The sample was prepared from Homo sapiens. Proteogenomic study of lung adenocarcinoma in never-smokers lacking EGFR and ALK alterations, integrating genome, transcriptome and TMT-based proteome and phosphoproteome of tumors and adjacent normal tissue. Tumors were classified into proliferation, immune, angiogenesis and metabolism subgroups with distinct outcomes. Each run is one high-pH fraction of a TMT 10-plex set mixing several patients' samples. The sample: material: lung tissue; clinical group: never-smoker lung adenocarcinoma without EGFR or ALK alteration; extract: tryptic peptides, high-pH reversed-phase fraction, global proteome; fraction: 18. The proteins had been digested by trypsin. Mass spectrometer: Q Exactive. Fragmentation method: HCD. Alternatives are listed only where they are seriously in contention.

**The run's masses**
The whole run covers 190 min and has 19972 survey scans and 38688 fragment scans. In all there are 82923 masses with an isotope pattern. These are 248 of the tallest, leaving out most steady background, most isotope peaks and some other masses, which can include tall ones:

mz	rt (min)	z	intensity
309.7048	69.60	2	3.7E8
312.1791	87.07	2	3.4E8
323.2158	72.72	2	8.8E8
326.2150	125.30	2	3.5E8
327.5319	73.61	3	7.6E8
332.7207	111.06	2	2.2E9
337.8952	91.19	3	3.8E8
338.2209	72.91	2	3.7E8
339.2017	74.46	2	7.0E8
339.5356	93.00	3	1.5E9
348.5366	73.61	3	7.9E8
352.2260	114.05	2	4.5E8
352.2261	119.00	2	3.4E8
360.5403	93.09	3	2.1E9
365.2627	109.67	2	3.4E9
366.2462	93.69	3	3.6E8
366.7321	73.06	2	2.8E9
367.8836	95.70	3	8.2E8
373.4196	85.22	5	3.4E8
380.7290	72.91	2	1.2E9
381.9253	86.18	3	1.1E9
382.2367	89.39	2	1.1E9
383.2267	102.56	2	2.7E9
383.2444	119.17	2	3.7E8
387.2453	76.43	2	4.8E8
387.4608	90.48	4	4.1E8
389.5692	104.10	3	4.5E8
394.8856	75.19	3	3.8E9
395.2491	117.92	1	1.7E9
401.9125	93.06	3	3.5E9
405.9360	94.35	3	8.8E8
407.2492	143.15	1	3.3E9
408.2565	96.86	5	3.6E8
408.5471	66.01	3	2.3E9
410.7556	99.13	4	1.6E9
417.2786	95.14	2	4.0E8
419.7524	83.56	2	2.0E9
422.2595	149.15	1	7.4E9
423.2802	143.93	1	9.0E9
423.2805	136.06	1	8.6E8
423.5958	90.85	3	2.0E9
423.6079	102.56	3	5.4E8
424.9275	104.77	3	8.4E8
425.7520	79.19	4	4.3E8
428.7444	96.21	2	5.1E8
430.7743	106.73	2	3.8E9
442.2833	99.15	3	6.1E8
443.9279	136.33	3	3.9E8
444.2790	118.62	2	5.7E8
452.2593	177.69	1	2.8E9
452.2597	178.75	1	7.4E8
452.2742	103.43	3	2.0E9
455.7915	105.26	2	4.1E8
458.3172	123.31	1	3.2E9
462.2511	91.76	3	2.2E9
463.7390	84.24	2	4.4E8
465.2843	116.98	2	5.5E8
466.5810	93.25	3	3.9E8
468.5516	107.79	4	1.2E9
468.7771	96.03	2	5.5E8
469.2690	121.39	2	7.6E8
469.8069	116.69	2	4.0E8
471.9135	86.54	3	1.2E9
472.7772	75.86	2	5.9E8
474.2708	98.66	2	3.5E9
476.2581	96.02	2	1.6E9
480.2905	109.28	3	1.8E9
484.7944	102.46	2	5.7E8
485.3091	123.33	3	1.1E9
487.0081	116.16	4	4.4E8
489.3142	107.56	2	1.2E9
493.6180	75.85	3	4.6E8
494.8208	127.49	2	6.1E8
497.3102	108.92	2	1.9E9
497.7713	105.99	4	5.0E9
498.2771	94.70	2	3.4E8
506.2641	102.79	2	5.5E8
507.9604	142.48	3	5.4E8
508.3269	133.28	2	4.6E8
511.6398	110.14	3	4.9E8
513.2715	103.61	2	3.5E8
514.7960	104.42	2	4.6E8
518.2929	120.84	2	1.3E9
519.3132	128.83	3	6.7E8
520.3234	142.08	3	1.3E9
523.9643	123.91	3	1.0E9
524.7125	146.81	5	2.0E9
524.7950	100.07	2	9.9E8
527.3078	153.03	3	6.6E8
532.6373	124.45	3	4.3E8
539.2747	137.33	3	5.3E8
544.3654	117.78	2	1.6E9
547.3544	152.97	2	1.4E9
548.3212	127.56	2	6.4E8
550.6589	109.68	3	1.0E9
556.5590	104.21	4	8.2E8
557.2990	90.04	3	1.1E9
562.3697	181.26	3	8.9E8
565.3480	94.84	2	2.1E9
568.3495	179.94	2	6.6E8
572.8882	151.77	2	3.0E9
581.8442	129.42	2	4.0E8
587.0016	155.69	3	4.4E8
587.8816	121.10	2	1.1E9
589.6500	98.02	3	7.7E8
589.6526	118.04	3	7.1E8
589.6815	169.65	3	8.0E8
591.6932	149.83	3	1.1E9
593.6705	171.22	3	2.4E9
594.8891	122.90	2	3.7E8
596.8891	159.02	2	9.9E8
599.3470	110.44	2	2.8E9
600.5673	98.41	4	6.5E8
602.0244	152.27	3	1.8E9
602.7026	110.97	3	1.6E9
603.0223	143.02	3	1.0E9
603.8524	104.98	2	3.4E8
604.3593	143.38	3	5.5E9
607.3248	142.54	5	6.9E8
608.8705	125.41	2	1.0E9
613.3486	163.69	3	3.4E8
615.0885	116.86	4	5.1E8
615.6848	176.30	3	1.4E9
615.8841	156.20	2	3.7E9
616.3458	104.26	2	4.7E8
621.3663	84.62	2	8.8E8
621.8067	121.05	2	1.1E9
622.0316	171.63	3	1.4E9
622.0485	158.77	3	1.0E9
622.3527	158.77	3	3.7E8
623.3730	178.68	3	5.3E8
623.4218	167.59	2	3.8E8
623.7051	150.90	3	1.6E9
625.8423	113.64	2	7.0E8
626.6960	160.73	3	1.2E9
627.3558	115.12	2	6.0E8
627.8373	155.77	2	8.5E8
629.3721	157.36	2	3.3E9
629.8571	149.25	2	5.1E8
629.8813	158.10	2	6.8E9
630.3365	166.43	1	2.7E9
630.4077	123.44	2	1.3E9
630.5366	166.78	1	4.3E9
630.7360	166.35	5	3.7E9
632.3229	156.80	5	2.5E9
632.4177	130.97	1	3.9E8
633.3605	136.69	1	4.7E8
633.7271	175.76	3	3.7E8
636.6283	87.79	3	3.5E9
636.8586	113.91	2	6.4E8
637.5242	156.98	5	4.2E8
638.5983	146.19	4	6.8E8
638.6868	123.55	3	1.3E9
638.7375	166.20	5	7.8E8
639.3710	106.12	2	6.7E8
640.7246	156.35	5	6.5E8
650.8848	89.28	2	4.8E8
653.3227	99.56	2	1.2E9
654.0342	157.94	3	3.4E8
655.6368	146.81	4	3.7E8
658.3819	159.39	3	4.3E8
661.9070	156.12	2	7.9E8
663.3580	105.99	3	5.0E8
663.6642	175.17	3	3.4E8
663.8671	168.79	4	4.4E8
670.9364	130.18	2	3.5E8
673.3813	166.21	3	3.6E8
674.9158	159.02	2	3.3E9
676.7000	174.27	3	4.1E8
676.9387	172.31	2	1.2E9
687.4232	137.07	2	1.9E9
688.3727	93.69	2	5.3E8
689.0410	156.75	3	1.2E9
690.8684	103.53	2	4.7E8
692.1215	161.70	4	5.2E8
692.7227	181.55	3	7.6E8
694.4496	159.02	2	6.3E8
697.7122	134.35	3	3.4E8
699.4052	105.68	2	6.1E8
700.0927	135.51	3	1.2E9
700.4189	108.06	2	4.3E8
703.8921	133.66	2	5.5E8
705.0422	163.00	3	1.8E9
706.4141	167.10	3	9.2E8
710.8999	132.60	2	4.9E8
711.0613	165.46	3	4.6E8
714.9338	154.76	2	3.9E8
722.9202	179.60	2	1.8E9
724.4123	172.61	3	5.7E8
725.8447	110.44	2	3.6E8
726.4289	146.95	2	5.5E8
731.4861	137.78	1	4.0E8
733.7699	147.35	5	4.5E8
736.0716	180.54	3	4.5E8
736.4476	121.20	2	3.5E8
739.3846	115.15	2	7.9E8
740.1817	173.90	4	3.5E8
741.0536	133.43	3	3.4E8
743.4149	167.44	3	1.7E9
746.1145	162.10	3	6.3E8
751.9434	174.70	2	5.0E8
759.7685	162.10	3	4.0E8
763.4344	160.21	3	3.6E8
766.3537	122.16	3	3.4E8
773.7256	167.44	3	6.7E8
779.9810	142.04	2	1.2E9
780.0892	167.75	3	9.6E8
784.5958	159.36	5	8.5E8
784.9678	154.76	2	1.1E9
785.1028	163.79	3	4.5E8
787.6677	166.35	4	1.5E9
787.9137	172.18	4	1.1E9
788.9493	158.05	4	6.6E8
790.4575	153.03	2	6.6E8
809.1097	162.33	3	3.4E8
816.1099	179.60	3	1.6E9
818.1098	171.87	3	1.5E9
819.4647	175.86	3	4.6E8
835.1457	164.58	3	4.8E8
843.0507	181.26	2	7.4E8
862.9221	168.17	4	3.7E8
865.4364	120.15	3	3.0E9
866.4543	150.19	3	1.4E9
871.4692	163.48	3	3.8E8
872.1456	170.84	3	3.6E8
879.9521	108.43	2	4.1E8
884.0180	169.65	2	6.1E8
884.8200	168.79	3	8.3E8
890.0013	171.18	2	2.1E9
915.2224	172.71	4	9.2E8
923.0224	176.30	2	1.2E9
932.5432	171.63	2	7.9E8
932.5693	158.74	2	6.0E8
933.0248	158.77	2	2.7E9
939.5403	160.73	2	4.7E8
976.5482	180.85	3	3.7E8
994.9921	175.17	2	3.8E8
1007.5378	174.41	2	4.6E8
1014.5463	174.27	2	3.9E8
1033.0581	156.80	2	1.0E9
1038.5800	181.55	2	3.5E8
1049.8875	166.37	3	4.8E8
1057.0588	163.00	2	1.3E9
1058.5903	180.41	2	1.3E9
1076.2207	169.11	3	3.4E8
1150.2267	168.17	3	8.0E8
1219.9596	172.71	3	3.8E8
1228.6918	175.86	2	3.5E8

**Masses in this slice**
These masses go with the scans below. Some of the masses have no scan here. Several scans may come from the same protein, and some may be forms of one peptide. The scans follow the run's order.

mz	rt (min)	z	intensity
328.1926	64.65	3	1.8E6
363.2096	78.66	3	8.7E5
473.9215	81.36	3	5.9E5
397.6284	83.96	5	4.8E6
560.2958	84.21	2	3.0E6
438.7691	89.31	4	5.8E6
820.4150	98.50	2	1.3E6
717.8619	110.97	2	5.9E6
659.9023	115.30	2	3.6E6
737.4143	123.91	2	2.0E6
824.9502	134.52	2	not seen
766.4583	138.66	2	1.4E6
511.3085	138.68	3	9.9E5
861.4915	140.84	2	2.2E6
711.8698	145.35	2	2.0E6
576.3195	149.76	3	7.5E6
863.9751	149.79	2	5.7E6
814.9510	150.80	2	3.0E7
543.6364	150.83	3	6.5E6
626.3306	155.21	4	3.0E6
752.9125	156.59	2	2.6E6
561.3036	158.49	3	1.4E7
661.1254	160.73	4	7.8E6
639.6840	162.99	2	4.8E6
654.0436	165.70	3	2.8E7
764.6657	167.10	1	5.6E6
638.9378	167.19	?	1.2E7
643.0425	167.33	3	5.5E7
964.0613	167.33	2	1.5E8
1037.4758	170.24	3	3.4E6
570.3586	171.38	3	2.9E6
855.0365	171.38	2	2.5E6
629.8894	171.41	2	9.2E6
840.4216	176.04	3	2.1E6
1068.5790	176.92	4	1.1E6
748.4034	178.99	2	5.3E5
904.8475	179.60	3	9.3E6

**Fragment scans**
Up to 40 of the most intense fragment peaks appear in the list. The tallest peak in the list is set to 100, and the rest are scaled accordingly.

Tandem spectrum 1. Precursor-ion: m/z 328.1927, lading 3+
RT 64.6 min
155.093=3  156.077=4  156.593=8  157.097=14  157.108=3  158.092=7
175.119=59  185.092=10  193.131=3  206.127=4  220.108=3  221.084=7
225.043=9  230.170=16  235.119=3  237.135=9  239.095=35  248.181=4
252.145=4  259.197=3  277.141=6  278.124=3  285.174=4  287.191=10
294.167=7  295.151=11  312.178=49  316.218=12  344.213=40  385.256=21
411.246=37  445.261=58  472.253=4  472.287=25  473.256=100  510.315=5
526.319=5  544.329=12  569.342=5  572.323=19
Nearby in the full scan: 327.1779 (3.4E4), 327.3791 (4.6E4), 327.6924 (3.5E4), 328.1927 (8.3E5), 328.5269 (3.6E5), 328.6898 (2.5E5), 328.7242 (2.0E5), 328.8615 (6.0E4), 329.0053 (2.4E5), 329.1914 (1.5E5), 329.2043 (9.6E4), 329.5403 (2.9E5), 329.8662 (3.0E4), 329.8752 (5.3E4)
Call: [+229.1629]-GGEVVHR (very strong)
Peak labels:
b3+: 473.256
y1+: 175.119
a3+: 445.261
y2+: 312.178
b2+: 344.213
y3+: 411.246
b4+: 572.323
cleaved tag: 230.170
a4+: 544.329
a2+: 316.218
y2-NH3+: 295.151
b1+: 287.191
internal VH: 237.135
y2++: 156.593
y1-NH3+: 158.092
y2-H2O+: 294.167
y4+: 510.315
y3++: 206.127
y1-H2O+: 157.108
a1+: 259.197

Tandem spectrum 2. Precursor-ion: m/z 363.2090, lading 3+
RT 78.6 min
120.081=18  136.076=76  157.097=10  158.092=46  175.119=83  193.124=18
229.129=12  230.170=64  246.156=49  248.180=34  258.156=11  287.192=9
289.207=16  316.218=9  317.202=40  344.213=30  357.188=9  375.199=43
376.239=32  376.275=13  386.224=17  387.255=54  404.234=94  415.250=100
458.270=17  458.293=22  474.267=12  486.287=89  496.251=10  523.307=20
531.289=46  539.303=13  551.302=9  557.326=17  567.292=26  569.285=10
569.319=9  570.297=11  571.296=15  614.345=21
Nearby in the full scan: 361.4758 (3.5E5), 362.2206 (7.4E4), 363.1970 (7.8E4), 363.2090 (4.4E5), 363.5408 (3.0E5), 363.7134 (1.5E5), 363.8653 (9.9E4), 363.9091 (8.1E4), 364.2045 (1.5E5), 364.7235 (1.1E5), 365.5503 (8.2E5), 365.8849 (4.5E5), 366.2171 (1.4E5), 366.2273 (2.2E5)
Call: [+229.1629]-GGAAAGVEAR (strong)
Peak labels:
b3+: 415.250
b4+: 486.287
y1+: 175.119
cleaved tag: 230.170
a3+: 387.255
y2+: 246.156
y5+: 531.289
y1-NH3+: 158.092
y3+: 375.199
b2+: 344.213
a4+: 458.293
b6+: 614.345
b5+: 557.326
y2-NH3+: 229.129
y4+: 474.267
internal GV: 157.097
a2+: 316.218
y3-H2O+: 357.188
b1+: 287.192

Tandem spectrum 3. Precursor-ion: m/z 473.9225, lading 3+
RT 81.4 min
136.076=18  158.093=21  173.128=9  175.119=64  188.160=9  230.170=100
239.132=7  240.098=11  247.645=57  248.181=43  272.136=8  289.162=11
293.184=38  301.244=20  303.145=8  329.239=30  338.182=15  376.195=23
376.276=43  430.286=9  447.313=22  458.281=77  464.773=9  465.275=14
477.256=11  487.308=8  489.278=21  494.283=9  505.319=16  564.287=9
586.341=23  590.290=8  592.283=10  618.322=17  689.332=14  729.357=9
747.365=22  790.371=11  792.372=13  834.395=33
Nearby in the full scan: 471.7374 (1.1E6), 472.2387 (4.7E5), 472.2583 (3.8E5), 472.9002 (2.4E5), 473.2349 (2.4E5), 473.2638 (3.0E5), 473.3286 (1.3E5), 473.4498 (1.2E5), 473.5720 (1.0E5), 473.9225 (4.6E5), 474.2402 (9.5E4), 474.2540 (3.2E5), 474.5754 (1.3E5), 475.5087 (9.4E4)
Call: [+229.1629]-VEQQPDYRR (strong)
Peak labels:
cleaved tag: 230.170
b2+: 458.281
y1+: 175.119
y3++: 247.645
b1+: 329.239
b3+: 586.341
y1-NH3+: 158.093
a1+: 301.244
imm. Y: 136.076
y5-NH3+: 689.332
y3-NH3+: 477.256
y4-NH3+: 592.283
y3+: 494.283
a2+: 430.286
y3-NH3++: 239.132

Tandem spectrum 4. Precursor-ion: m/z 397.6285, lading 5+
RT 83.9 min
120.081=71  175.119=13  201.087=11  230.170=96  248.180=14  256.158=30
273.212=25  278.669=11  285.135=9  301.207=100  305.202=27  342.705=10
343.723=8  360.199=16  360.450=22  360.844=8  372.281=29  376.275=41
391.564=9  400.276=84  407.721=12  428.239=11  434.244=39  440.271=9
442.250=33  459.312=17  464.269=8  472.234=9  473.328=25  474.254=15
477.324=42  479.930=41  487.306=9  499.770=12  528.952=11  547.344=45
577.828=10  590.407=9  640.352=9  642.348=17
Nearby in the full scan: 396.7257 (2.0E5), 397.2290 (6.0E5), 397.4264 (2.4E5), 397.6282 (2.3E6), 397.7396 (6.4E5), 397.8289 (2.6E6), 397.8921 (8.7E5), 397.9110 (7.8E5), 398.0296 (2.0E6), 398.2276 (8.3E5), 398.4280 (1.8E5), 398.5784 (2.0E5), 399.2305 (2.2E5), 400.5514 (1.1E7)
Call: [+229.1629]-AVFHEEEQRRPK[+229.1629] (very strong)
Peak labels:
b1+: 301.207
cleaved tag: 230.170
b2+: 400.276
imm. F: 120.081
b3+: 547.344
y9+++: 479.930
y1+: 376.275
y8+++: 434.244
a2+: 372.281
y5+++: 305.202
a1+: 273.212
y2+: 473.328
y8-NH3++: 642.348
y10+++: 528.952
b4++: 342.705
y7-NH3++: 577.828
internal FH: 285.135

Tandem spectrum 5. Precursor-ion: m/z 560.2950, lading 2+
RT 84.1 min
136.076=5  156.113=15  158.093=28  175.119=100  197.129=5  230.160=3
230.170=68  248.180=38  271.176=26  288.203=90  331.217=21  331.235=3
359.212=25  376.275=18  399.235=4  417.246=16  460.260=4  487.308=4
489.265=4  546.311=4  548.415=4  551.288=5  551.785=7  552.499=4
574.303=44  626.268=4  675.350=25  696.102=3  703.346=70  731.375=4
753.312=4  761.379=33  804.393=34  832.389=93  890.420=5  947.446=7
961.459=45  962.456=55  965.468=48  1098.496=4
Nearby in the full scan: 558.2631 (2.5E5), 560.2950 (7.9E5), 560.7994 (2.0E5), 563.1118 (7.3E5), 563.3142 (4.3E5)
Call: [+229.1629]-ETNEELR (strong)
Peak labels:
y1+: 175.119
b5+: 832.389
y2+: 288.203
b4+: 703.346
cleaved tag: 230.170
b3+: 574.303
a5+: 804.393
y6+: 761.379
y1-NH3+: 158.093
y2-NH3+: 271.176
b1+: 359.212
a4+: 675.350
a1+: 331.217
y3+: 417.246
precursor-NH3++: 551.785
precursor-H2O++: 551.288
a3+: 546.311
b2+: 460.260
y3-H2O+: 399.235

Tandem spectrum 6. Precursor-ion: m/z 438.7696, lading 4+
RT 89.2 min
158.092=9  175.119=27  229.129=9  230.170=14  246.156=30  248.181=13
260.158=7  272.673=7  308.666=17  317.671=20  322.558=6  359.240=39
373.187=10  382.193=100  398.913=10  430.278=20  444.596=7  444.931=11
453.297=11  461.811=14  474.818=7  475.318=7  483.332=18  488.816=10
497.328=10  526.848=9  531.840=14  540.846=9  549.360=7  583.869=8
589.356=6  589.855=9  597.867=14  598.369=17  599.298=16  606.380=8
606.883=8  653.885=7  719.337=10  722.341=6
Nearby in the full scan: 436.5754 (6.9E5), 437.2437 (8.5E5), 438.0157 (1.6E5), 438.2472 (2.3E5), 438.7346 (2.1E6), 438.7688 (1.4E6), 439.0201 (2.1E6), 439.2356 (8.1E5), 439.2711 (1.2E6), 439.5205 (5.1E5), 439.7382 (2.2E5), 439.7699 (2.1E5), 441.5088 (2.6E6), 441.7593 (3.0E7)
Call: [+229.1629]-RRPLLGASNQALAR (very strong)
Peak labels:
y3+: 359.240
y2+: 246.156
y1+: 175.119
y4+: 430.278
b9++ 13C: 598.369
b9++: 597.867
b6++: 461.811
cleaved tag: 230.170
b8-H2O++: 531.840
b6-NH3++: 453.297
b7-NH3++: 488.816
b7++: 497.328
b9+++: 398.913
y1-NH3+: 158.092
b9-NH3++ 13C: 589.855
y2-NH3+: 229.129
b8++: 540.846
b9-NH3++: 589.356

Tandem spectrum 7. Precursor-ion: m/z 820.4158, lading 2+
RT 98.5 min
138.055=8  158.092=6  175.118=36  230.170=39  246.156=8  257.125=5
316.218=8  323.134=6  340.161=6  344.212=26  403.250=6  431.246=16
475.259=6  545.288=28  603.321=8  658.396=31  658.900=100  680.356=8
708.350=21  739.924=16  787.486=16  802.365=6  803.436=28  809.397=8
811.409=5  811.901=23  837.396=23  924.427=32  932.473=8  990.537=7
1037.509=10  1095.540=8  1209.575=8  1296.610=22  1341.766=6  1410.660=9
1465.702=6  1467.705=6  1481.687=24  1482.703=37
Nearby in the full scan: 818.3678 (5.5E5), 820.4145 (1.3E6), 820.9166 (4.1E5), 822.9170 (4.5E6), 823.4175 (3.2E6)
Call: [+229.1629]-NSNYESIQQTAR (very strong)
Peak labels:
cleaved tag: 230.170
y1+: 175.118
b6+: 924.427
b3+: 545.288
y7+: 803.436
b1+: 344.212
b5+: 837.396
precursor-NH3++: 811.901
y11+: 1296.610
b4+: 708.350
b2+: 431.246
b7+: 1037.509
y10+: 1209.575
y5+: 603.321
y9+: 1095.540
a5+: 809.397
y8+: 932.473
a4+: 680.356
a1+: 316.218
y2+: 246.156
a2+: 403.250
b11+: 1465.702
y1-NH3+: 158.092
y4+: 475.259
internal QQ: 257.125
precursor-H2O++: 811.409

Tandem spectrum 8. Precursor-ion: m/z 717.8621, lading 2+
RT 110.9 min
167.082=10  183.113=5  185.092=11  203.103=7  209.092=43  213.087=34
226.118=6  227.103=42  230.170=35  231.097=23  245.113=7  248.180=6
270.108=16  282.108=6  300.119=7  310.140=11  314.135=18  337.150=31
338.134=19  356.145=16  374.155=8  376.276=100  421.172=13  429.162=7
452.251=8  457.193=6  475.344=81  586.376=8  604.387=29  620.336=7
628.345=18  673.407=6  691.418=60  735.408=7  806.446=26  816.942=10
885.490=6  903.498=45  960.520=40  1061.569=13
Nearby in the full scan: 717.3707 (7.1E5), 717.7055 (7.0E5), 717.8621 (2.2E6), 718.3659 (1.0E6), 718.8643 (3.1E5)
Call: [+42.0106]-TTETGPDSEVK[+229.1629] (very strong)
Peak labels:
y1+: 376.276
y2+: 475.344
y4+: 691.418
y6+: 903.498
b2-H2O+: 227.103
y7+: 960.520
cleaved tag: 230.170
internal PD: 213.087
y3+: 604.387
y5+: 806.446
internal TE: 231.097
b3-H2O+: 356.145
internal GPD: 270.108
y8+: 1061.569
internal PD-CO: 185.092
y6++: 452.251
y3-H2O+: 586.376
b3+: 374.155
internal TE-CO: 203.103
b2+: 245.113
internal PDS: 300.119
internal PDSE: 429.162
internal PDS-H2O: 282.108
y6-H2O+: 885.490
y4-H2O+: 673.407
b4-H2O+: 457.193

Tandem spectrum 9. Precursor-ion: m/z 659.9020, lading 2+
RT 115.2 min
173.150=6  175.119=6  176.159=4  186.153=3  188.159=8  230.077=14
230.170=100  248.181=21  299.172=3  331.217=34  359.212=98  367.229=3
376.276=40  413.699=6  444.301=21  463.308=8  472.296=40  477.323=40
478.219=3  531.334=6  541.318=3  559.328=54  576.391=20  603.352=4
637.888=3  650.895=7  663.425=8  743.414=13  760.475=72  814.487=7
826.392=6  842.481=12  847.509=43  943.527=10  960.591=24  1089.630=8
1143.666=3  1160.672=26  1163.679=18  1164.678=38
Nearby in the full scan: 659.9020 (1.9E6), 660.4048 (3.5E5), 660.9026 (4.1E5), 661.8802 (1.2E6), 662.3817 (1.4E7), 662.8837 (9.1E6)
Call: [+229.1629]-EISPSVTK[+229.1629] (very strong)
Peak labels:
cleaved tag: 230.170
b1+: 359.212
y5+: 760.475
b3+: 559.328
y6+: 847.509
y1+: 376.276
b2+: 472.296
y2+: 477.323
a1+: 331.217
y7+: 960.591
a2+: 444.301
y3+: 576.391
b5+: 743.414
b6+: 842.481
b7+: 943.527
y4+: 663.425
precursor-H2O++: 650.895
a6+: 814.487
a3+: 531.334
b3-H2O+: 541.318

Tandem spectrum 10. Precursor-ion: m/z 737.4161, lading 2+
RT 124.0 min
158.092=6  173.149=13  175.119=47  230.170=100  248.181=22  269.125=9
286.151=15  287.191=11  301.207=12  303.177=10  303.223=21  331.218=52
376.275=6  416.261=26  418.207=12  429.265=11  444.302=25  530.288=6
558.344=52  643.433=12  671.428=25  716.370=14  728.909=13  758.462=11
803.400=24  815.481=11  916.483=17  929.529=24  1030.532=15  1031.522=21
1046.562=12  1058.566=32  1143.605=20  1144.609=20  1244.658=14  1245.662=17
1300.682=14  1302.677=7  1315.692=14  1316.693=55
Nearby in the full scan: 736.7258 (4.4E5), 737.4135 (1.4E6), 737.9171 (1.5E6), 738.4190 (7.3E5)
Call: [+229.1629]-TLNISGNEIQR (very strong)
Peak labels:
cleaved tag: 230.170
b3+: 558.344
b1+: 331.218
y1+: 175.119
b8+: 1058.566
y3+: 416.261
b2+: 444.302
b4+: 671.428
y7+: 803.400
b7+: 929.529
a1+: 303.223
y10+ 13C: 1144.609
y10+: 1143.605
y8+: 916.483
y2-NH3+: 286.151
y9+: 1030.532
y6+: 716.370
a4+: 643.433
b5+: 758.462
b6+: 815.481
y2+: 303.177
y1-NH3+: 158.092

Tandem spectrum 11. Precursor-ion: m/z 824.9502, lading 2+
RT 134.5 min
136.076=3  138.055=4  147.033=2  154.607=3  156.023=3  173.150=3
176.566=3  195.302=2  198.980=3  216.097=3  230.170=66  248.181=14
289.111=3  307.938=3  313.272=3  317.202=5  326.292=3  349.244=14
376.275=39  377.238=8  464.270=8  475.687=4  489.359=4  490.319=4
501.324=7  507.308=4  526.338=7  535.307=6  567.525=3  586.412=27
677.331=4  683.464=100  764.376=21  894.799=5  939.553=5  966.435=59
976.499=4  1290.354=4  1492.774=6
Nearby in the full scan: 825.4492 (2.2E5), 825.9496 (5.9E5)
Call: [+229.1629]-FSAGGDSDPPLK[+229.1629] (very strong)
Peak labels:
y4+: 683.464
cleaved tag: 230.170
b8+: 966.435
y1+: 376.275
y3+: 586.412
b6+: 764.376
a1+: 349.244
b1+: 377.238
b2+: 464.270
b3+: 535.307
y2+: 489.359
a3+: 507.308
internal SAG: 216.097

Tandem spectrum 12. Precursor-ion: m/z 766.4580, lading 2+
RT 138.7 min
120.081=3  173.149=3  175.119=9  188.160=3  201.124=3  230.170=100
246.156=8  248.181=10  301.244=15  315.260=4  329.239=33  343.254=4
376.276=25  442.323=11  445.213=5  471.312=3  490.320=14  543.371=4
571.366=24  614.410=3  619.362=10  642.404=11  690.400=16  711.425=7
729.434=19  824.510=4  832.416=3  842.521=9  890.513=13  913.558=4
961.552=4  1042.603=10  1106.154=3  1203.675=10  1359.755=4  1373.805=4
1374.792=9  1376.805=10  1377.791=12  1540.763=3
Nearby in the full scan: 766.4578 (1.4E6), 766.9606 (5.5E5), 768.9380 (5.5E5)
Call: [+229.1629]-VLEASIAENK[+229.1629] (very strong)
Peak labels:
cleaved tag: 230.170
b1+: 329.239
y1+: 376.276
b3+: 571.366
b5+: 729.434
y4+: 690.400
a1+: 301.244
y2+: 490.320
y6+: 890.513
b2+: 442.323
b4+: 642.404
b8+: 1042.603
y3+: 619.362
y9+: 1203.675
b6+: 842.521
b5-H2O+: 711.425
b7+: 913.558
y7+: 961.552
a3+: 543.371
b6-H2O+: 824.510
a4+: 614.410
internal SI: 201.124

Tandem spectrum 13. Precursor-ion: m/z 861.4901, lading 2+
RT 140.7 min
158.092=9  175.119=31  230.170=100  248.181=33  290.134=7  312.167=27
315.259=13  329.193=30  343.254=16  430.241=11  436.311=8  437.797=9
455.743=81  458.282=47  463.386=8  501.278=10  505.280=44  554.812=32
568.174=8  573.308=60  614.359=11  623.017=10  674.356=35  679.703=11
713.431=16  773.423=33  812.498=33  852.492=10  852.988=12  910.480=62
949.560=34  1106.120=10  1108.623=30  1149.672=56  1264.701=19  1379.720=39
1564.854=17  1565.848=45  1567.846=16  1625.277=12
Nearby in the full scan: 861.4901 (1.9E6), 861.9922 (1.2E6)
Call: [+229.1629]-LDDTVHVVIATPGR (very strong)
Peak labels:
cleaved tag: 230.170
b6+: 910.480
b3+: 573.308
y11+: 1149.672
b2+: 458.282
b7++: 505.280
y13+: 1379.720
b4+: 674.356
y9+: 949.560
y8+: 812.498
b5+: 773.423
b8++: 554.812
y1+: 175.119
y3+: 329.193
b8+: 1108.623
y3-NH3+: 312.167
y12+: 1264.701
y7+: 713.431
b1+: 343.254
a1+: 315.259
precursor-H2O++ 13C: 852.988
y4+: 430.241
y6+: 614.359
y5+: 501.278
precursor-H2O++: 852.492
y1-NH3+: 158.092

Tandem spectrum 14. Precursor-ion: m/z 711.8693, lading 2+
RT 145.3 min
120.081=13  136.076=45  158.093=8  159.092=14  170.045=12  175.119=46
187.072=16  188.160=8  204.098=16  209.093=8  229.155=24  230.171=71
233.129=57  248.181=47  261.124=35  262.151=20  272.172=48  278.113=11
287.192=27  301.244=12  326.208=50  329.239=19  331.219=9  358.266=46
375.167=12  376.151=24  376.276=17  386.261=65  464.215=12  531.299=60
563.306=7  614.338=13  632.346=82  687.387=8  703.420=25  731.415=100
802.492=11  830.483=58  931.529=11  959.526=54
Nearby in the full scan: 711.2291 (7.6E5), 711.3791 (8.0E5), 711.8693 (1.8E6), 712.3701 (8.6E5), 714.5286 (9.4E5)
Call: [+229.1629]-VSDTVVEPYNA (very strong)
Peak labels:
b5+: 731.415
b4+: 632.346
cleaved tag: 230.171
b3+: 531.299
b6+: 830.483
b7+: 959.526
imm. Y: 136.076
a5+: 703.420
b1+: 329.239
y2+: 204.098
y2-NH3+: 187.072
b4-H2O+: 614.338
a1+: 301.244
y4+: 464.215
internal PYN: 375.167
a7+: 931.529
a6+: 802.492

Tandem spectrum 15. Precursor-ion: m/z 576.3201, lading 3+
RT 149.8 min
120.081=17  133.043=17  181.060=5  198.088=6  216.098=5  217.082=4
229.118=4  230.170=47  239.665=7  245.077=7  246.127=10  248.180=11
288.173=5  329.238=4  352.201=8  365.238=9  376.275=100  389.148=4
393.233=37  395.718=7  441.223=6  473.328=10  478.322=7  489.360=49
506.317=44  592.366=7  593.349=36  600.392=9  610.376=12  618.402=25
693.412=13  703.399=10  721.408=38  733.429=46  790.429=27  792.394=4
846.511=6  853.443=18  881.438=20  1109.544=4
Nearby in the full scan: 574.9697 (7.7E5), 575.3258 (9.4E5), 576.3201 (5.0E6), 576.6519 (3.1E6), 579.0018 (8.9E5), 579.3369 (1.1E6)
Call: [+229.1629]-YISQC[+57.0215]IDEIK[+229.1629] (very strong)
Peak labels:
y1+: 376.275
y2+: 489.360
cleaved tag: 230.170
y4+: 733.429
b2+: 506.317
b4+: 721.408
b1+: 393.233
b3+: 593.349
y3+: 618.402
b5+: 881.438
a5+: 853.443
imm. C(cam): 133.043
a4+: 693.412
b4-H2O+: 703.399
a1+: 365.238
y3-H2O+: 600.392
a2+: 478.322
internal DE: 245.077
y5+: 846.511
internal SQ-H2O: 198.088
internal SQ: 216.098
internal ID: 229.118
b7+: 1109.544
internal DE-CO: 217.082
internal C[+57.0215]ID: 389.148

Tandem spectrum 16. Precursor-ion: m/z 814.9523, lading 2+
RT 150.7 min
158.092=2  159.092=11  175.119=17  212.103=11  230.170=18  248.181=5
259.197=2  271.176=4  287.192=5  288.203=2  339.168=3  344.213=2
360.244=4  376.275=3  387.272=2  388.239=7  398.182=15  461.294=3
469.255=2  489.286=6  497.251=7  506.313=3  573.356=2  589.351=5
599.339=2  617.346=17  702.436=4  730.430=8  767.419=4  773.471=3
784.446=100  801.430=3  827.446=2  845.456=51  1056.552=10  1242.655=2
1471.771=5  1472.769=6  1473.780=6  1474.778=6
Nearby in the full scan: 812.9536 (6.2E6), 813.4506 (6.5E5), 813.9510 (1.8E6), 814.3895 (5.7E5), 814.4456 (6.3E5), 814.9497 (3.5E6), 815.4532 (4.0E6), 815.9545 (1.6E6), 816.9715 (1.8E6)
Call: [+229.1629]-GTTQIDPNWVIR (very strong)
Peak labels:
y6+: 784.446
b6+: 845.456
cleaved tag: 230.170
y1+: 175.119
b4+: 617.346
internal PNW: 398.182
imm. W: 159.092
internal PN: 212.103
b8+: 1056.552
b5+: 730.430
internal PNWV: 497.251
b2+: 388.239
b3+: 489.286
b1+: 287.192
a4+: 589.351
a2+: 360.244
y6-NH3+: 767.419
y2-NH3+: 271.176
a5+: 702.436
a3+: 461.294
b4-H2O+: 599.339
y4+: 573.356
y3+: 387.272
y2+: 288.203
b6-H2O+: 827.446
y1-NH3+: 158.092
a1+: 259.197

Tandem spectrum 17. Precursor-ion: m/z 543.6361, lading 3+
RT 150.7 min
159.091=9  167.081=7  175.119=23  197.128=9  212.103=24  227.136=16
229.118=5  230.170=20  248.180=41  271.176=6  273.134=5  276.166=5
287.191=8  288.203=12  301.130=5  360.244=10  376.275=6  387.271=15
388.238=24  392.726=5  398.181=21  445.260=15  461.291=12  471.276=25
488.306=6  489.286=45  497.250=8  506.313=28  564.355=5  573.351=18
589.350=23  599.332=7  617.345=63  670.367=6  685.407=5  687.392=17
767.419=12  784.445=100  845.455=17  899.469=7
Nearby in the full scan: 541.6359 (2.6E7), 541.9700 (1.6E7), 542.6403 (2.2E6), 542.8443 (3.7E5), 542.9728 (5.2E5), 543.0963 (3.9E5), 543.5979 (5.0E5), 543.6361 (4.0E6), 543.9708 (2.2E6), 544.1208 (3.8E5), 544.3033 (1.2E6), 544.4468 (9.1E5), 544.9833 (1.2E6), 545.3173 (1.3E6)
The same neutral mass as scan 16, at another charge and at about the same time. Shared peaks include that scan's b3+, b4+, b6+, y1+, y2+, y3+, y4+ and y6+.
Call: [+229.1629]-GTTQIDPNWVIR (very strong)
Peak labels:
y6+: 784.445
b4+: 617.345
b3+: 489.286
b3-H2O+: 471.276
internal PN: 212.103
b2+: 388.238
y1+: 175.119
a4+: 589.350
internal PNW: 398.181
cleaved tag: 230.170
y4+: 573.351
y5+: 687.392
b6+: 845.455
y3+: 387.271
a3+: 461.291
y2+: 288.203
y6-NH3+: 767.419
a2+: 360.244
imm. W: 159.091
internal PNWV: 497.250
b1+: 287.191
y7+: 899.469
b4-H2O+: 599.332
y2-NH3+: 271.176
y5-NH3+: 670.367
internal ID: 229.118
internal NW: 301.130
y6++: 392.726
internal NW-CO: 273.134

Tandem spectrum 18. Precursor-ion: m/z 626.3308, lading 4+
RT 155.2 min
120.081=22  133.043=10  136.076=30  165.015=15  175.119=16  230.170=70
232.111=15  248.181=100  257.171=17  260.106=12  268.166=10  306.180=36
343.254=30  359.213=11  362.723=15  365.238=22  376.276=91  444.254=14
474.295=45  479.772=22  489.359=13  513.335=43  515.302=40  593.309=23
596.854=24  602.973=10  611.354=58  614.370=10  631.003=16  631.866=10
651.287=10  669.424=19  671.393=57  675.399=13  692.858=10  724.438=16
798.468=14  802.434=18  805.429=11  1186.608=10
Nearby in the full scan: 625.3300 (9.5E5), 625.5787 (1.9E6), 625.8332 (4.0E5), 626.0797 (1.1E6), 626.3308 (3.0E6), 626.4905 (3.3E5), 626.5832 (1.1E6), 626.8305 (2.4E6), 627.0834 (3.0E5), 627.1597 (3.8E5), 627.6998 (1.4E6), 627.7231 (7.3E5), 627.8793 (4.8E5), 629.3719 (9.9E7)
Call: [+229.1629]-LMHLYAVC[+57.0215]VDC[+57.0215]LEGVHK[+229.1629] (very strong)
Peak labels:
y1+: 376.276
cleaved tag: 230.170
b3+: 611.354
b2+: 474.295
y2+: 513.335
b3++: 306.180
b1+: 343.254
imm. Y: 136.076
b6++: 479.772
y4+: 669.424
y2++: 257.171
b4+: 724.438
internal VC[+57.0215]-CO: 232.111
b4++: 362.723
b5++: 444.254
y5+: 798.468
internal VC[+57.0215]: 260.106
imm. C(cam): 133.043
y8+: 1186.608

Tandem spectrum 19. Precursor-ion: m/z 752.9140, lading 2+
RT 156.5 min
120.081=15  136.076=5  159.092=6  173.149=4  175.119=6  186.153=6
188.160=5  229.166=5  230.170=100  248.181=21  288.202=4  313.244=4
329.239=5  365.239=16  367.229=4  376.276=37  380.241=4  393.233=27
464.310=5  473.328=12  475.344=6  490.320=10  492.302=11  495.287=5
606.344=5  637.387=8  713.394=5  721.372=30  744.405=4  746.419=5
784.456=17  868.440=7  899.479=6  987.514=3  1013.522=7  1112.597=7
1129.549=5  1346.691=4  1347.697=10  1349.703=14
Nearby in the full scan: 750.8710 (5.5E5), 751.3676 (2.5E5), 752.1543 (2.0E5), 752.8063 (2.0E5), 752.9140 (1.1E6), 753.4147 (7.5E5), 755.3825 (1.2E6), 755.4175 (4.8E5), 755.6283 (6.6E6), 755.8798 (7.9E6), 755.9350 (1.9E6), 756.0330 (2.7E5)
Call: [+229.1629]-YVNDFFNK[+229.1629] (very strong)
Peak labels:
cleaved tag: 230.170
y1+: 376.276
b4+: 721.372
b1+: 393.233
y4+: 784.456
a1+: 365.239
imm. F: 120.081
b2+: 492.302
y2+: 490.320
y3+: 637.387
b5+: 868.440
y7+: 1112.597
y6+: 1013.522
y5+: 899.479
b3+: 606.344
a2+: 464.310
b7+: 1129.549
imm. Y: 136.076
precursor-NH3++: 744.405

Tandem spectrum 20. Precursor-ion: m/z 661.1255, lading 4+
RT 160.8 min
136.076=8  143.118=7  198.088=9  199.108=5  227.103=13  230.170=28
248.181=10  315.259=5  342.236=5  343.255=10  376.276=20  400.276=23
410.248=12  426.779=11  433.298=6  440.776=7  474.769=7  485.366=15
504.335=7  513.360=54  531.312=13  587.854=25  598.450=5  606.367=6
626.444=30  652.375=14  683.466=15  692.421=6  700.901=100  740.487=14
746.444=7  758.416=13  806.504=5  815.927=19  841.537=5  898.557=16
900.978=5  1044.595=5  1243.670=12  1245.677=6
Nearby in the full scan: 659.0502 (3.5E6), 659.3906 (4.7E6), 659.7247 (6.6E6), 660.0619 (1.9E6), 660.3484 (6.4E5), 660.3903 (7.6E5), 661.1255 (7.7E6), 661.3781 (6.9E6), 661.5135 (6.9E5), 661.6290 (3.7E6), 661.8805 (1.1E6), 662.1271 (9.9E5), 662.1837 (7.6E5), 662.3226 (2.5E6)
Call: [+229.1629]-IGIIGGTGLDDPEILEGRTEK[+229.1629] (very strong)
Peak labels:
y10++: 700.901
b3+: 513.360
b4+: 626.444
cleaved tag: 230.170
y8++: 587.854
b2+: 400.276
y1+: 376.276
y12++: 815.927
b8+: 898.557
b5+: 683.466
a3+: 485.366
y9++: 652.375
b6+: 740.487
y7++: 531.312
y11++: 758.416
internal PE: 227.103
y5++: 410.248
b1+: 343.255
y6++: 474.769
y3+: 606.367
b7+: 841.537
a1+: 315.259
y14++: 900.978
y7-NH3+: 1044.595
internal PE-CO: 199.108
a4+: 598.450

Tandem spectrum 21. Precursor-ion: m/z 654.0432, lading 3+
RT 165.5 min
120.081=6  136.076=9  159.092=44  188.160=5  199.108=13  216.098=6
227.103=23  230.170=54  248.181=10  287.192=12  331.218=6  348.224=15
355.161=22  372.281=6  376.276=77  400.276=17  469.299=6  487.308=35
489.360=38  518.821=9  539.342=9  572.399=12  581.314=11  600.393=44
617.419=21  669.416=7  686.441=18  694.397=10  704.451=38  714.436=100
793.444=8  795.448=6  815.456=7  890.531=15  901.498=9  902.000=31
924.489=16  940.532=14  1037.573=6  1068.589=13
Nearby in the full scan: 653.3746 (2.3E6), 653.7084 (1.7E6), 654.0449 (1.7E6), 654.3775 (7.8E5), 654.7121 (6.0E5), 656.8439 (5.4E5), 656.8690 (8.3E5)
Call: [+229.1629]-TSYLTELIDRYK[+229.1629] (very strong)
Peak labels:
y1+: 376.276
cleaved tag: 230.170
b6+: 924.489
y3++: 348.224
b3+: 581.314
b4+: 694.397
y2+: 539.342
imm. Y: 136.076
y6++: 518.821
y4-NH3+: 793.444
y11++: 815.456
b5+: 795.448
b1+: 331.218
b7+: 1037.573

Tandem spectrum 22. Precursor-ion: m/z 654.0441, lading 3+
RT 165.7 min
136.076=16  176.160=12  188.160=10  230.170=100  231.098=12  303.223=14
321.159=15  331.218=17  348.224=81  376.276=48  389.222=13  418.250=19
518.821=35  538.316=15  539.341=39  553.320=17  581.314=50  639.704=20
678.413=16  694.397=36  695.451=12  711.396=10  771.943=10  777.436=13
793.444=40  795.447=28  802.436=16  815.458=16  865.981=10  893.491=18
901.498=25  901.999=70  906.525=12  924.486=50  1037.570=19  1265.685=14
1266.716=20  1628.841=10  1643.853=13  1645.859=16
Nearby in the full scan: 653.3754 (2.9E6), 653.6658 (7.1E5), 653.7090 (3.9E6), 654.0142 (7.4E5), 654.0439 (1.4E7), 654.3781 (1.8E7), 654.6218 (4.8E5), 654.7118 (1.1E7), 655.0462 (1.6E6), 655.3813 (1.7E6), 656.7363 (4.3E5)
Same precursor as scan 21 and at about the same time. Shared peaks include scan 21's b5+, b6+, b7+, y1+, y2+, y3++, y6++ and y11++.
Call: [+229.1629]-TSYLTELIDRYK[+229.1629] (very strong)
Peak labels:
cleaved tag: 230.170
y3++: 348.224
b3+: 581.314
b6+: 924.486
y1+: 376.276
y4-NH3+: 793.444
y2+: 539.341
b4+: 694.397
y6++: 518.821
b5+: 795.447
y8+: 1266.716
b7+: 1037.570
b2+: 418.250
b1+: 331.218
a3+: 553.320
imm. Y: 136.076
y3-NH3+: 678.413
y11++: 815.458
a1+: 303.223
b9+: 1265.685
b5-H2O+: 777.436
internal TE: 231.098
y5-NH3+: 906.525
y10++: 771.943
b10++: 711.396

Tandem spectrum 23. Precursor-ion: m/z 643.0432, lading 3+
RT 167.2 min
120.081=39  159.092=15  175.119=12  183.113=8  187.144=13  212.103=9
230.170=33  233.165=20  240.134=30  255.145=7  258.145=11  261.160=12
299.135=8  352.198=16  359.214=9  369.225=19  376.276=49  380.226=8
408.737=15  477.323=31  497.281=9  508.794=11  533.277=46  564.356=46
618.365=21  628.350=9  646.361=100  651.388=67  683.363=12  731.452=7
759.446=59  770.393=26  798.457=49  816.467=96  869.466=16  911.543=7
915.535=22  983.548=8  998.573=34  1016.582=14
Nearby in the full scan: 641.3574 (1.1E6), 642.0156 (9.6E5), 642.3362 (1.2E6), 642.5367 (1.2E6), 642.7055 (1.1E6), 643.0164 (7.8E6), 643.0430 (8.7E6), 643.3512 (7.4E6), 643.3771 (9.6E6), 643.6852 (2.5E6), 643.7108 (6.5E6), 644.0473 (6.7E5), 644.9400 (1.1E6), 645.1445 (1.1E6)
Call: [+229.1629]-ESSIIGVTLFSSTK[+229.1629] (very strong)
Peak labels:
b4+: 646.361
b6+: 816.467
y4+: 651.388
b5+: 759.446
y1+: 376.276
y5+: 798.457
y3+: 564.356
b3+: 533.277
imm. F: 120.081
b8-H2O+: 998.573
cleaved tag: 230.170
y2+: 477.323
internal GVT-H2O: 240.134
b7+: 915.535
a4+: 618.365
internal LF-CO: 233.165
b8+: 1016.582
internal LF: 261.160
internal GVT: 258.145
b1+: 359.214
b4-H2O+: 628.350
a5+: 731.452
y6+: 911.543

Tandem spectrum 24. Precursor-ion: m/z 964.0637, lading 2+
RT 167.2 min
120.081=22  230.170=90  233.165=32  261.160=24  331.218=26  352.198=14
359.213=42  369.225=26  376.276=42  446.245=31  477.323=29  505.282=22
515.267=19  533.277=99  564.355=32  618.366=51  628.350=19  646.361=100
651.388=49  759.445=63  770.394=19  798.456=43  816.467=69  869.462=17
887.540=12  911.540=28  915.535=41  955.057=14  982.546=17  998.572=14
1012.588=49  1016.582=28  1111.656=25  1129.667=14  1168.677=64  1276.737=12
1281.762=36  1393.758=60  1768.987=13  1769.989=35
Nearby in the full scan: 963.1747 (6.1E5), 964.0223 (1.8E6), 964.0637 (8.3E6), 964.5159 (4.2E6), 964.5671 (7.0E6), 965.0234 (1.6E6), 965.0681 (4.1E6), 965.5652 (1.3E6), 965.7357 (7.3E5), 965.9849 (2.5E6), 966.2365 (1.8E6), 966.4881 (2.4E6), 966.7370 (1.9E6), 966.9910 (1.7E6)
Same neutral mass as scan 23, at another charge and at about the same time. Recurring here: scan 23's b7+, b8+, y1+, y2+, y3+, y4+, y5+ and y6+.
Call: [+229.1629]-ESSIIGVTLFSSTK[+229.1629] (very strong)
Peak labels:
b4+: 646.361
b3+: 533.277
cleaved tag: 230.170
b6+: 816.467
y9+: 1168.677
b5+: 759.445
a4+: 618.366
y7+: 1012.588
y4+: 651.388
y5+: 798.456
b1+: 359.213
y1+: 376.276
b7+: 915.535
y10+: 1281.762
y3+: 564.355
internal LF-CO: 233.165
b2+: 446.245
y2+: 477.323
y6+: 911.540
b8+: 1016.582
a1+: 331.218
y8+: 1111.656
internal LF: 261.160
a3+: 505.282
imm. F: 120.081
b3-H2O+: 515.267
b4-H2O+: 628.350
precursor-H2O++: 955.057
b8-H2O+: 998.572
b9+: 1129.667
b10+: 1276.737
a7+: 887.540

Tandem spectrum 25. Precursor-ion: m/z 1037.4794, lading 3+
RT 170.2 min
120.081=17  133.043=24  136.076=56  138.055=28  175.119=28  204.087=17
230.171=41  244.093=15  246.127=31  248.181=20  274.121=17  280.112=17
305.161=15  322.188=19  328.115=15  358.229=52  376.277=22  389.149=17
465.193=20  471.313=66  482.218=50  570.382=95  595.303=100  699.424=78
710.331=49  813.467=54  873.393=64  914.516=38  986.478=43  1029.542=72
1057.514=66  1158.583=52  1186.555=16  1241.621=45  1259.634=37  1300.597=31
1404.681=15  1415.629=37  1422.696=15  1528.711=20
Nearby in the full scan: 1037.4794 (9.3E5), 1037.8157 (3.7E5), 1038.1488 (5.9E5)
Call: [+229.1629]-QLVENTDETYC[+57.0215]IDNEALYDIC[+57.0215]FR (very strong)
Peak labels:
y4+: 595.303
b3+: 570.382
b4+: 699.424
b7+: 1029.542
y8+: 1057.514
b2+: 471.313
y6+: 873.393
imm. Y: 136.076
b5+: 813.467
b1+: 358.229
b8+: 1158.583
y3+: 482.218
y5+: 710.331
b9-H2O+: 1241.621
y7+: 986.478
cleaved tag: 230.171
b6+: 914.516
b9+: 1259.634
y11+: 1415.629
internal C[+57.0215]I-CO: 246.127
y10+: 1300.597
y1+: 175.119
imm. C(cam): 133.043
y3-NH3+: 465.193
y12+: 1528.711
y2+: 322.188
internal C[+57.0215]I: 274.121
internal C[+57.0215]ID: 389.149
imm. F: 120.081
y9+: 1186.555
internal EN: 244.093
b10-H2O+: 1404.681
b10+: 1422.696
y2-NH3+: 305.161

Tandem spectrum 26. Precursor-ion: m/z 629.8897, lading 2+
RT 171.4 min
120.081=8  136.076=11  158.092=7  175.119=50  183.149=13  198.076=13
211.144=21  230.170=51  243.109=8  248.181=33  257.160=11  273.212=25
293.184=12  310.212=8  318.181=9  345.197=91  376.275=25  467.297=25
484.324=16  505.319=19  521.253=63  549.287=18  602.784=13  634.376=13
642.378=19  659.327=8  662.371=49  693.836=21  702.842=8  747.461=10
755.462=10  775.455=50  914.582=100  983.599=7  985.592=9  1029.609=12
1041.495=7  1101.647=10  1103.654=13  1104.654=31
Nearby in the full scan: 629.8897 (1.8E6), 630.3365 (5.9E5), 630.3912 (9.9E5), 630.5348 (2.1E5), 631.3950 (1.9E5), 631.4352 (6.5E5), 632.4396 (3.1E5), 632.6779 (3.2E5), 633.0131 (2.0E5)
Call: [+229.1629]-N[+0.9840]GFLLPLVR (very strong)
Peak labels:
y8+: 914.582
b1+: 345.197
cleaved tag: 230.170
y1+: 175.119
b5+: 775.455
b4+: 662.371
y4-NH3+: 467.297
internal LP: 211.144
b3+: 549.287
y4+: 484.324
a4+: 634.376
internal LP-CO: 183.149
y2-NH3+: 257.160
a5+: 747.461
b7+: 985.592
internal GFL: 318.181
imm. F: 120.081
internal PLV: 310.212
y1-NH3+: 158.092

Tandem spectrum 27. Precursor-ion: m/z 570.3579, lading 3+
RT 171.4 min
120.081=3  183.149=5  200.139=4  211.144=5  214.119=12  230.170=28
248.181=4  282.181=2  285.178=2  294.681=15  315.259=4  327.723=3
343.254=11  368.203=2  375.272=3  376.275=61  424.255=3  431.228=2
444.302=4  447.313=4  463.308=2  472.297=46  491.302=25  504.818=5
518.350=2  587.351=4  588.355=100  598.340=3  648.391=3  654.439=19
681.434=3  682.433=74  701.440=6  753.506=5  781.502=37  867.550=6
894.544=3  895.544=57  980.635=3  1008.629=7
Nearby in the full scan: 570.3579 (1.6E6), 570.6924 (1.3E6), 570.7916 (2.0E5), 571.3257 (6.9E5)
Call: [+229.1629]-LEPIVNLLPDK[+229.1629] (very strong)
Peak labels:
y3+: 588.355
b4+: 682.433
y1+: 376.275
b6+: 895.544
b2+: 472.297
b5+: 781.502
cleaved tag: 230.170
y2+: 491.302
a4+: 654.439
y3++: 294.681
internal VN: 214.119
b1+: 343.254
b7+: 1008.629
a6+: 867.550
y4+: 701.440
a5+: 753.506
internal PI-CO: 183.149
internal PI: 211.144
a1+: 315.259
a2+: 444.302
internal PIVN: 424.255
a7+: 980.635

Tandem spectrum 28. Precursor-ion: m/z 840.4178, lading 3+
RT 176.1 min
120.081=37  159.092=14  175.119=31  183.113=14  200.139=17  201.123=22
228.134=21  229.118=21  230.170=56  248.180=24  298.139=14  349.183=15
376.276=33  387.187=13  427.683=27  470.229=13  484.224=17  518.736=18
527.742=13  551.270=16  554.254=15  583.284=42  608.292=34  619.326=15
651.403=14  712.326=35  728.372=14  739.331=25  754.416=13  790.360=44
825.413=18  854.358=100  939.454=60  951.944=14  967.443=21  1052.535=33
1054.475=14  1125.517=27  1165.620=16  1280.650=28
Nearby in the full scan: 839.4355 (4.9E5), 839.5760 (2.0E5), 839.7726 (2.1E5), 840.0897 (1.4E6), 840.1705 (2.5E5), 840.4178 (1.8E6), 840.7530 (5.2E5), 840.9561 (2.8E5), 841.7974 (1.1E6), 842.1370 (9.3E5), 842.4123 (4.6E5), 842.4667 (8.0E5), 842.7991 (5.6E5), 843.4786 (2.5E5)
Call: [+229.1629]-SSM[+15.9949]GMDISAIDLINIESFSSR picked at isotope +1 (very strong)
Peak labels:
b6+: 854.358
y8+: 939.454
cleaved tag: 230.170
b6-CH4SO+: 790.360
y5+: 583.284
imm. F: 120.081
y6+: 712.326
b4+: 608.292
y9+: 1052.535
y1+: 175.119
y11+: 1280.650
b9+: 1125.517
b5+: 739.331
internal IS: 201.123
b7+: 967.443
internal DI: 229.118
internal IN: 228.134
y7+: 825.413
internal IN-CO: 200.139
b3+: 551.270
y10+: 1165.620
y3+: 349.183
internal IS-H2O: 183.113
b8+: 1054.475
internal DISA: 387.187
y8++: 470.229

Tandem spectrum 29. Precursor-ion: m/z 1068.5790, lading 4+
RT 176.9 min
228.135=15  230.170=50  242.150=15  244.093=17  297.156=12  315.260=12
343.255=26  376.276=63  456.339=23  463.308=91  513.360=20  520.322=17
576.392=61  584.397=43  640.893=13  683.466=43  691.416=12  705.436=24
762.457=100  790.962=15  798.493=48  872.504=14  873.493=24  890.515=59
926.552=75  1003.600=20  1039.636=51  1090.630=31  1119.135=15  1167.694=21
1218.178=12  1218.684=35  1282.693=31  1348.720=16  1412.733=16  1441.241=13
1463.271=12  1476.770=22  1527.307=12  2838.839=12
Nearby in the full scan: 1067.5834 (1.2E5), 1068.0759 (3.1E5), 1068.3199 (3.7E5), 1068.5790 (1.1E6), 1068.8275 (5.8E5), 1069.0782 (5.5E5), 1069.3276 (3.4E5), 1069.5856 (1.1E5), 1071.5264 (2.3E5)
Call: [+229.1629]-IIGAVDQIQLTQAQLEERQAEMEGAVQSIQGELSK[+229.1629] picked at isotope +2 (very strong)
Peak labels:
y5+: 762.457
y2+: 463.308
b7+: 926.552
y1+: 376.276
y3+: 576.392
y6+: 890.515
b8+: 1039.636
cleaved tag: 230.170
b6+: 798.493
b5+: 683.466
b4+: 584.397
y9+: 1218.684
b21++: 1282.693
y8+: 1090.630
b1+: 343.255
y6-NH3+: 873.493
y4+: 705.436
b2+: 456.339
b25++: 1476.770
b9+: 1167.694
y7+: 1003.600
b3+: 513.360
internal DQ: 244.093
b23++: 1412.733
internal QI: 242.150
internal VQ: 228.135
y6-H2O+: 872.504
b24++: 1441.241
b20++: 1218.178
a1+: 315.260

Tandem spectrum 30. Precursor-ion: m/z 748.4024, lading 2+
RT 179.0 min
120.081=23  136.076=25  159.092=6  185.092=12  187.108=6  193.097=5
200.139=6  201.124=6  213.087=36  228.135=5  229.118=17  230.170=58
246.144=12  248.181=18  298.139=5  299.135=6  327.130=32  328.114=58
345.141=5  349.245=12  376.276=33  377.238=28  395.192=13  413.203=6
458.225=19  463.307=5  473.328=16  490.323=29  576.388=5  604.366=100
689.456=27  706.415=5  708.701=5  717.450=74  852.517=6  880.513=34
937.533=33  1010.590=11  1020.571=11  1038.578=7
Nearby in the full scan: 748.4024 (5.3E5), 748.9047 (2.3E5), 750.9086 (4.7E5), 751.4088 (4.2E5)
Call: [+229.1629]-FLNLYGTPDNI (very strong)
Peak labels:
b3+: 604.366
b4+: 717.450
cleaved tag: 230.170
internal PD: 213.087
b5+: 880.513
b6+: 937.533
internal PDN: 327.130
b2+: 490.323
b1+: 377.238
a4+: 689.456
imm. Y: 136.076
imm. F: 120.081
y4+: 458.225
y2-NH3+: 229.118
y2+: 246.144
internal PD-CO: 185.092
a1+: 349.245
b7-H2O+: 1020.571
a7+: 1010.590
b7+: 1038.578
a5+: 852.517
y2-H2O+: 228.135

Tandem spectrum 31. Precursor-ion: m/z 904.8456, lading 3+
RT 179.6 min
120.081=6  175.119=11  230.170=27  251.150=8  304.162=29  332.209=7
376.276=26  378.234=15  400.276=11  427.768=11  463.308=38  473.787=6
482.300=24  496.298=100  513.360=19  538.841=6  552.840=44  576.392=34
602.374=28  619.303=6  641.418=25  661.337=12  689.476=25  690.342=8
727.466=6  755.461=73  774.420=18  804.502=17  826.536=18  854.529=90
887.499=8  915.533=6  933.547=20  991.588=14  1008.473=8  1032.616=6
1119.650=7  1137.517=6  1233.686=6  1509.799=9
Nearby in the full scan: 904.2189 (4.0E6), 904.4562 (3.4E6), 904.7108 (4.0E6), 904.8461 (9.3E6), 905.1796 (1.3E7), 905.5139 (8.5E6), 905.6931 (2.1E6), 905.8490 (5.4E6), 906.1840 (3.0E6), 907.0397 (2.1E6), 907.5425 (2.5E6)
Call: [+229.1629]-GLLQNVHLVFENSVEDILSK[+229.1629] (very strong)
Peak labels:
b7++: 496.298
b6+: 854.529
b5+: 755.461
b8++: 552.840
y2+: 463.308
y3+: 576.392
b9++: 602.374
cleaved tag: 230.170
y1+: 376.276
b4+: 641.418
y4+: 689.476
y6+: 933.547
b3+: 513.360
a6+: 826.536
y5+: 804.502
b7+: 991.588
b2+: 400.276
y11+: 1509.799
internal HL: 251.150
y8+: 1119.650
y9+: 1233.686
imm. F: 120.081
y7+: 1032.616
y6-H2O+: 915.533
a5+: 727.466

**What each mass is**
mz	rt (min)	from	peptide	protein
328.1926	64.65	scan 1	[+229.1629]-GGEVVHR	PPTC7
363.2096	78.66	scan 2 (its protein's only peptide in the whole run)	[+229.1629]-GGAAAGVEAR	MTCH1 (rests on one peptide)
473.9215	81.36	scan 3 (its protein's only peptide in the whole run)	[+229.1629]-VEQQPDYRR	AFDN (rests on one peptide)
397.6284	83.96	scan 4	[+229.1629]-AVFHEEEQRRPK[+229.1629]	AP3D1
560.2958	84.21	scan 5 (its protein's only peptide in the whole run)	[+229.1629]-ETNEELR	HOOK1 (rests on one peptide)
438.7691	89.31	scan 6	[+229.1629]-RRPLLGASNQALAR	EPX
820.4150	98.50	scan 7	[+229.1629]-NSNYESIQQTAR	PPTC7
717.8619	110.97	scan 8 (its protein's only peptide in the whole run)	[+42.0106]-TTETGPDSEVK[+229.1629]	EPB41L1 (rests on one peptide)
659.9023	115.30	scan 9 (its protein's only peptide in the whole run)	[+229.1629]-EISPSVTK[+229.1629]	RYBP (rests on one peptide)
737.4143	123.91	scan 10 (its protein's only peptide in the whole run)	[+229.1629]-TLNISGNEIQR	LRSAM1 (rests on one peptide)
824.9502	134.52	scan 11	[+229.1629]-FSAGGDSDPPLK[+229.1629]	ZC3H11A
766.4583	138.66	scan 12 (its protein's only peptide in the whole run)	[+229.1629]-VLEASIAENK[+229.1629]	USP25 (rests on one peptide)
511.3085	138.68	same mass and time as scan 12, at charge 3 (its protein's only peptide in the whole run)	[+229.1629]-VLEASIAENK[+229.1629]	USP25 (rests on one peptide)
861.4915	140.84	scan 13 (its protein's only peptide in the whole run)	[+229.1629]-LDDTVHVVIATPGR	DDX6 (rests on one peptide)
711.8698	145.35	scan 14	[+229.1629]-VSDTVVEPYNA	TUBB4B (or a close relative)
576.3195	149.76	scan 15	[+229.1629]-YISQC[+57.0215]IDEIK[+229.1629]	AP3D1
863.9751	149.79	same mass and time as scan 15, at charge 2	[+229.1629]-YISQC[+57.0215]IDEIK[+229.1629]	AP3D1
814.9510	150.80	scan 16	[+229.1629]-GTTQIDPNWVIR	THBS2
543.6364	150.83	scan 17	[+229.1629]-GTTQIDPNWVIR	THBS2
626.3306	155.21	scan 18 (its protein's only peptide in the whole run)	[+229.1629]-LMHLYAVC[+57.0215]VDC[+57.0215]LEGVHK[+229.1629]	HECA (rests on one peptide)
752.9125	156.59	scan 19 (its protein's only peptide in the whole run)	[+229.1629]-YVNDFFNK[+229.1629]	MET (rests on one peptide)
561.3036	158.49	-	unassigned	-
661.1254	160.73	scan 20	[+229.1629]-IGIIGGTGLDDPEILEGRTEK[+229.1629]	MTAP
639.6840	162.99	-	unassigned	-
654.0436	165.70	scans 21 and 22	[+229.1629]-TSYLTELIDRYK[+229.1629]	STK24
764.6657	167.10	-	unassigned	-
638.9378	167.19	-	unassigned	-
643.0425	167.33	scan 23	[+229.1629]-ESSIIGVTLFSSTK[+229.1629]	CRYZ
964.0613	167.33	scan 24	[+229.1629]-ESSIIGVTLFSSTK[+229.1629]	CRYZ
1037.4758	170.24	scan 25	[+229.1629]-QLVENTDETYC[+57.0215]IDNEALYDIC[+57.0215]FR	TUBB4B (or a close relative)
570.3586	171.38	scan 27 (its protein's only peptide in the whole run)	[+229.1629]-LEPIVNLLPDK[+229.1629]	RMC1 (rests on one peptide)
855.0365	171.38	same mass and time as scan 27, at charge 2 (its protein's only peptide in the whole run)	[+229.1629]-LEPIVNLLPDK[+229.1629]	RMC1 (rests on one peptide)
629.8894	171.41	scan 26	[+229.1629]-N[+0.9840]GFLLPLVR	EPX
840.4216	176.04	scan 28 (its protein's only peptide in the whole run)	[+229.1629]-SSM[+15.9949]GMDISAIDLINIESFSSR picked at isotope +1	NOP56 (rests on one peptide)
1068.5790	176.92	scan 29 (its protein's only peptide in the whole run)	[+229.1629]-IIGAVDQIQLTQAQLEERQAEMEGAVQSIQGELSK[+229.1629] picked at isotope +2	CAVIN1 (rests on one peptide)
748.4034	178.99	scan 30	[+229.1629]-FLNLYGTPDNI	EPX
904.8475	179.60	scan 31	[+229.1629]-GLLQNVHLVFENSVEDILSK[+229.1629]	THBS2

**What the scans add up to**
- Scans 1 and 7: 2 peptides of Protein phosphatase PTC7 homolog (PPTC7, Q8NI37). These scans cover residues 166-172 and 243-254 of its 304 residues.
- Scans 4 and 15: 2 peptides of AP-3 complex subunit delta-1 (AP3D1, O14617). These scans cover residues 35-44 and 643-654 of its 1153 residues.
- Scans 6, 26 and 30: 3 peptides of Eosinophil peroxidase (EPX, P11678). These scans cover residues 156-169, 192-200 and 602-612 of its 715 residues.
- Scans 14 and 25: 2 peptides of Tubulin beta-4B chain (TUBB4B, P68371). These scans cover residues 175-185 and 191-213 of its 445 residues. Each could also come from a close relative.
- Scans 16, 17 and 31: 2 peptides of Thrombospondin-2 (THBS2, P35442). These scans cover residues 204-223 and 971-982 of its 1172 residues.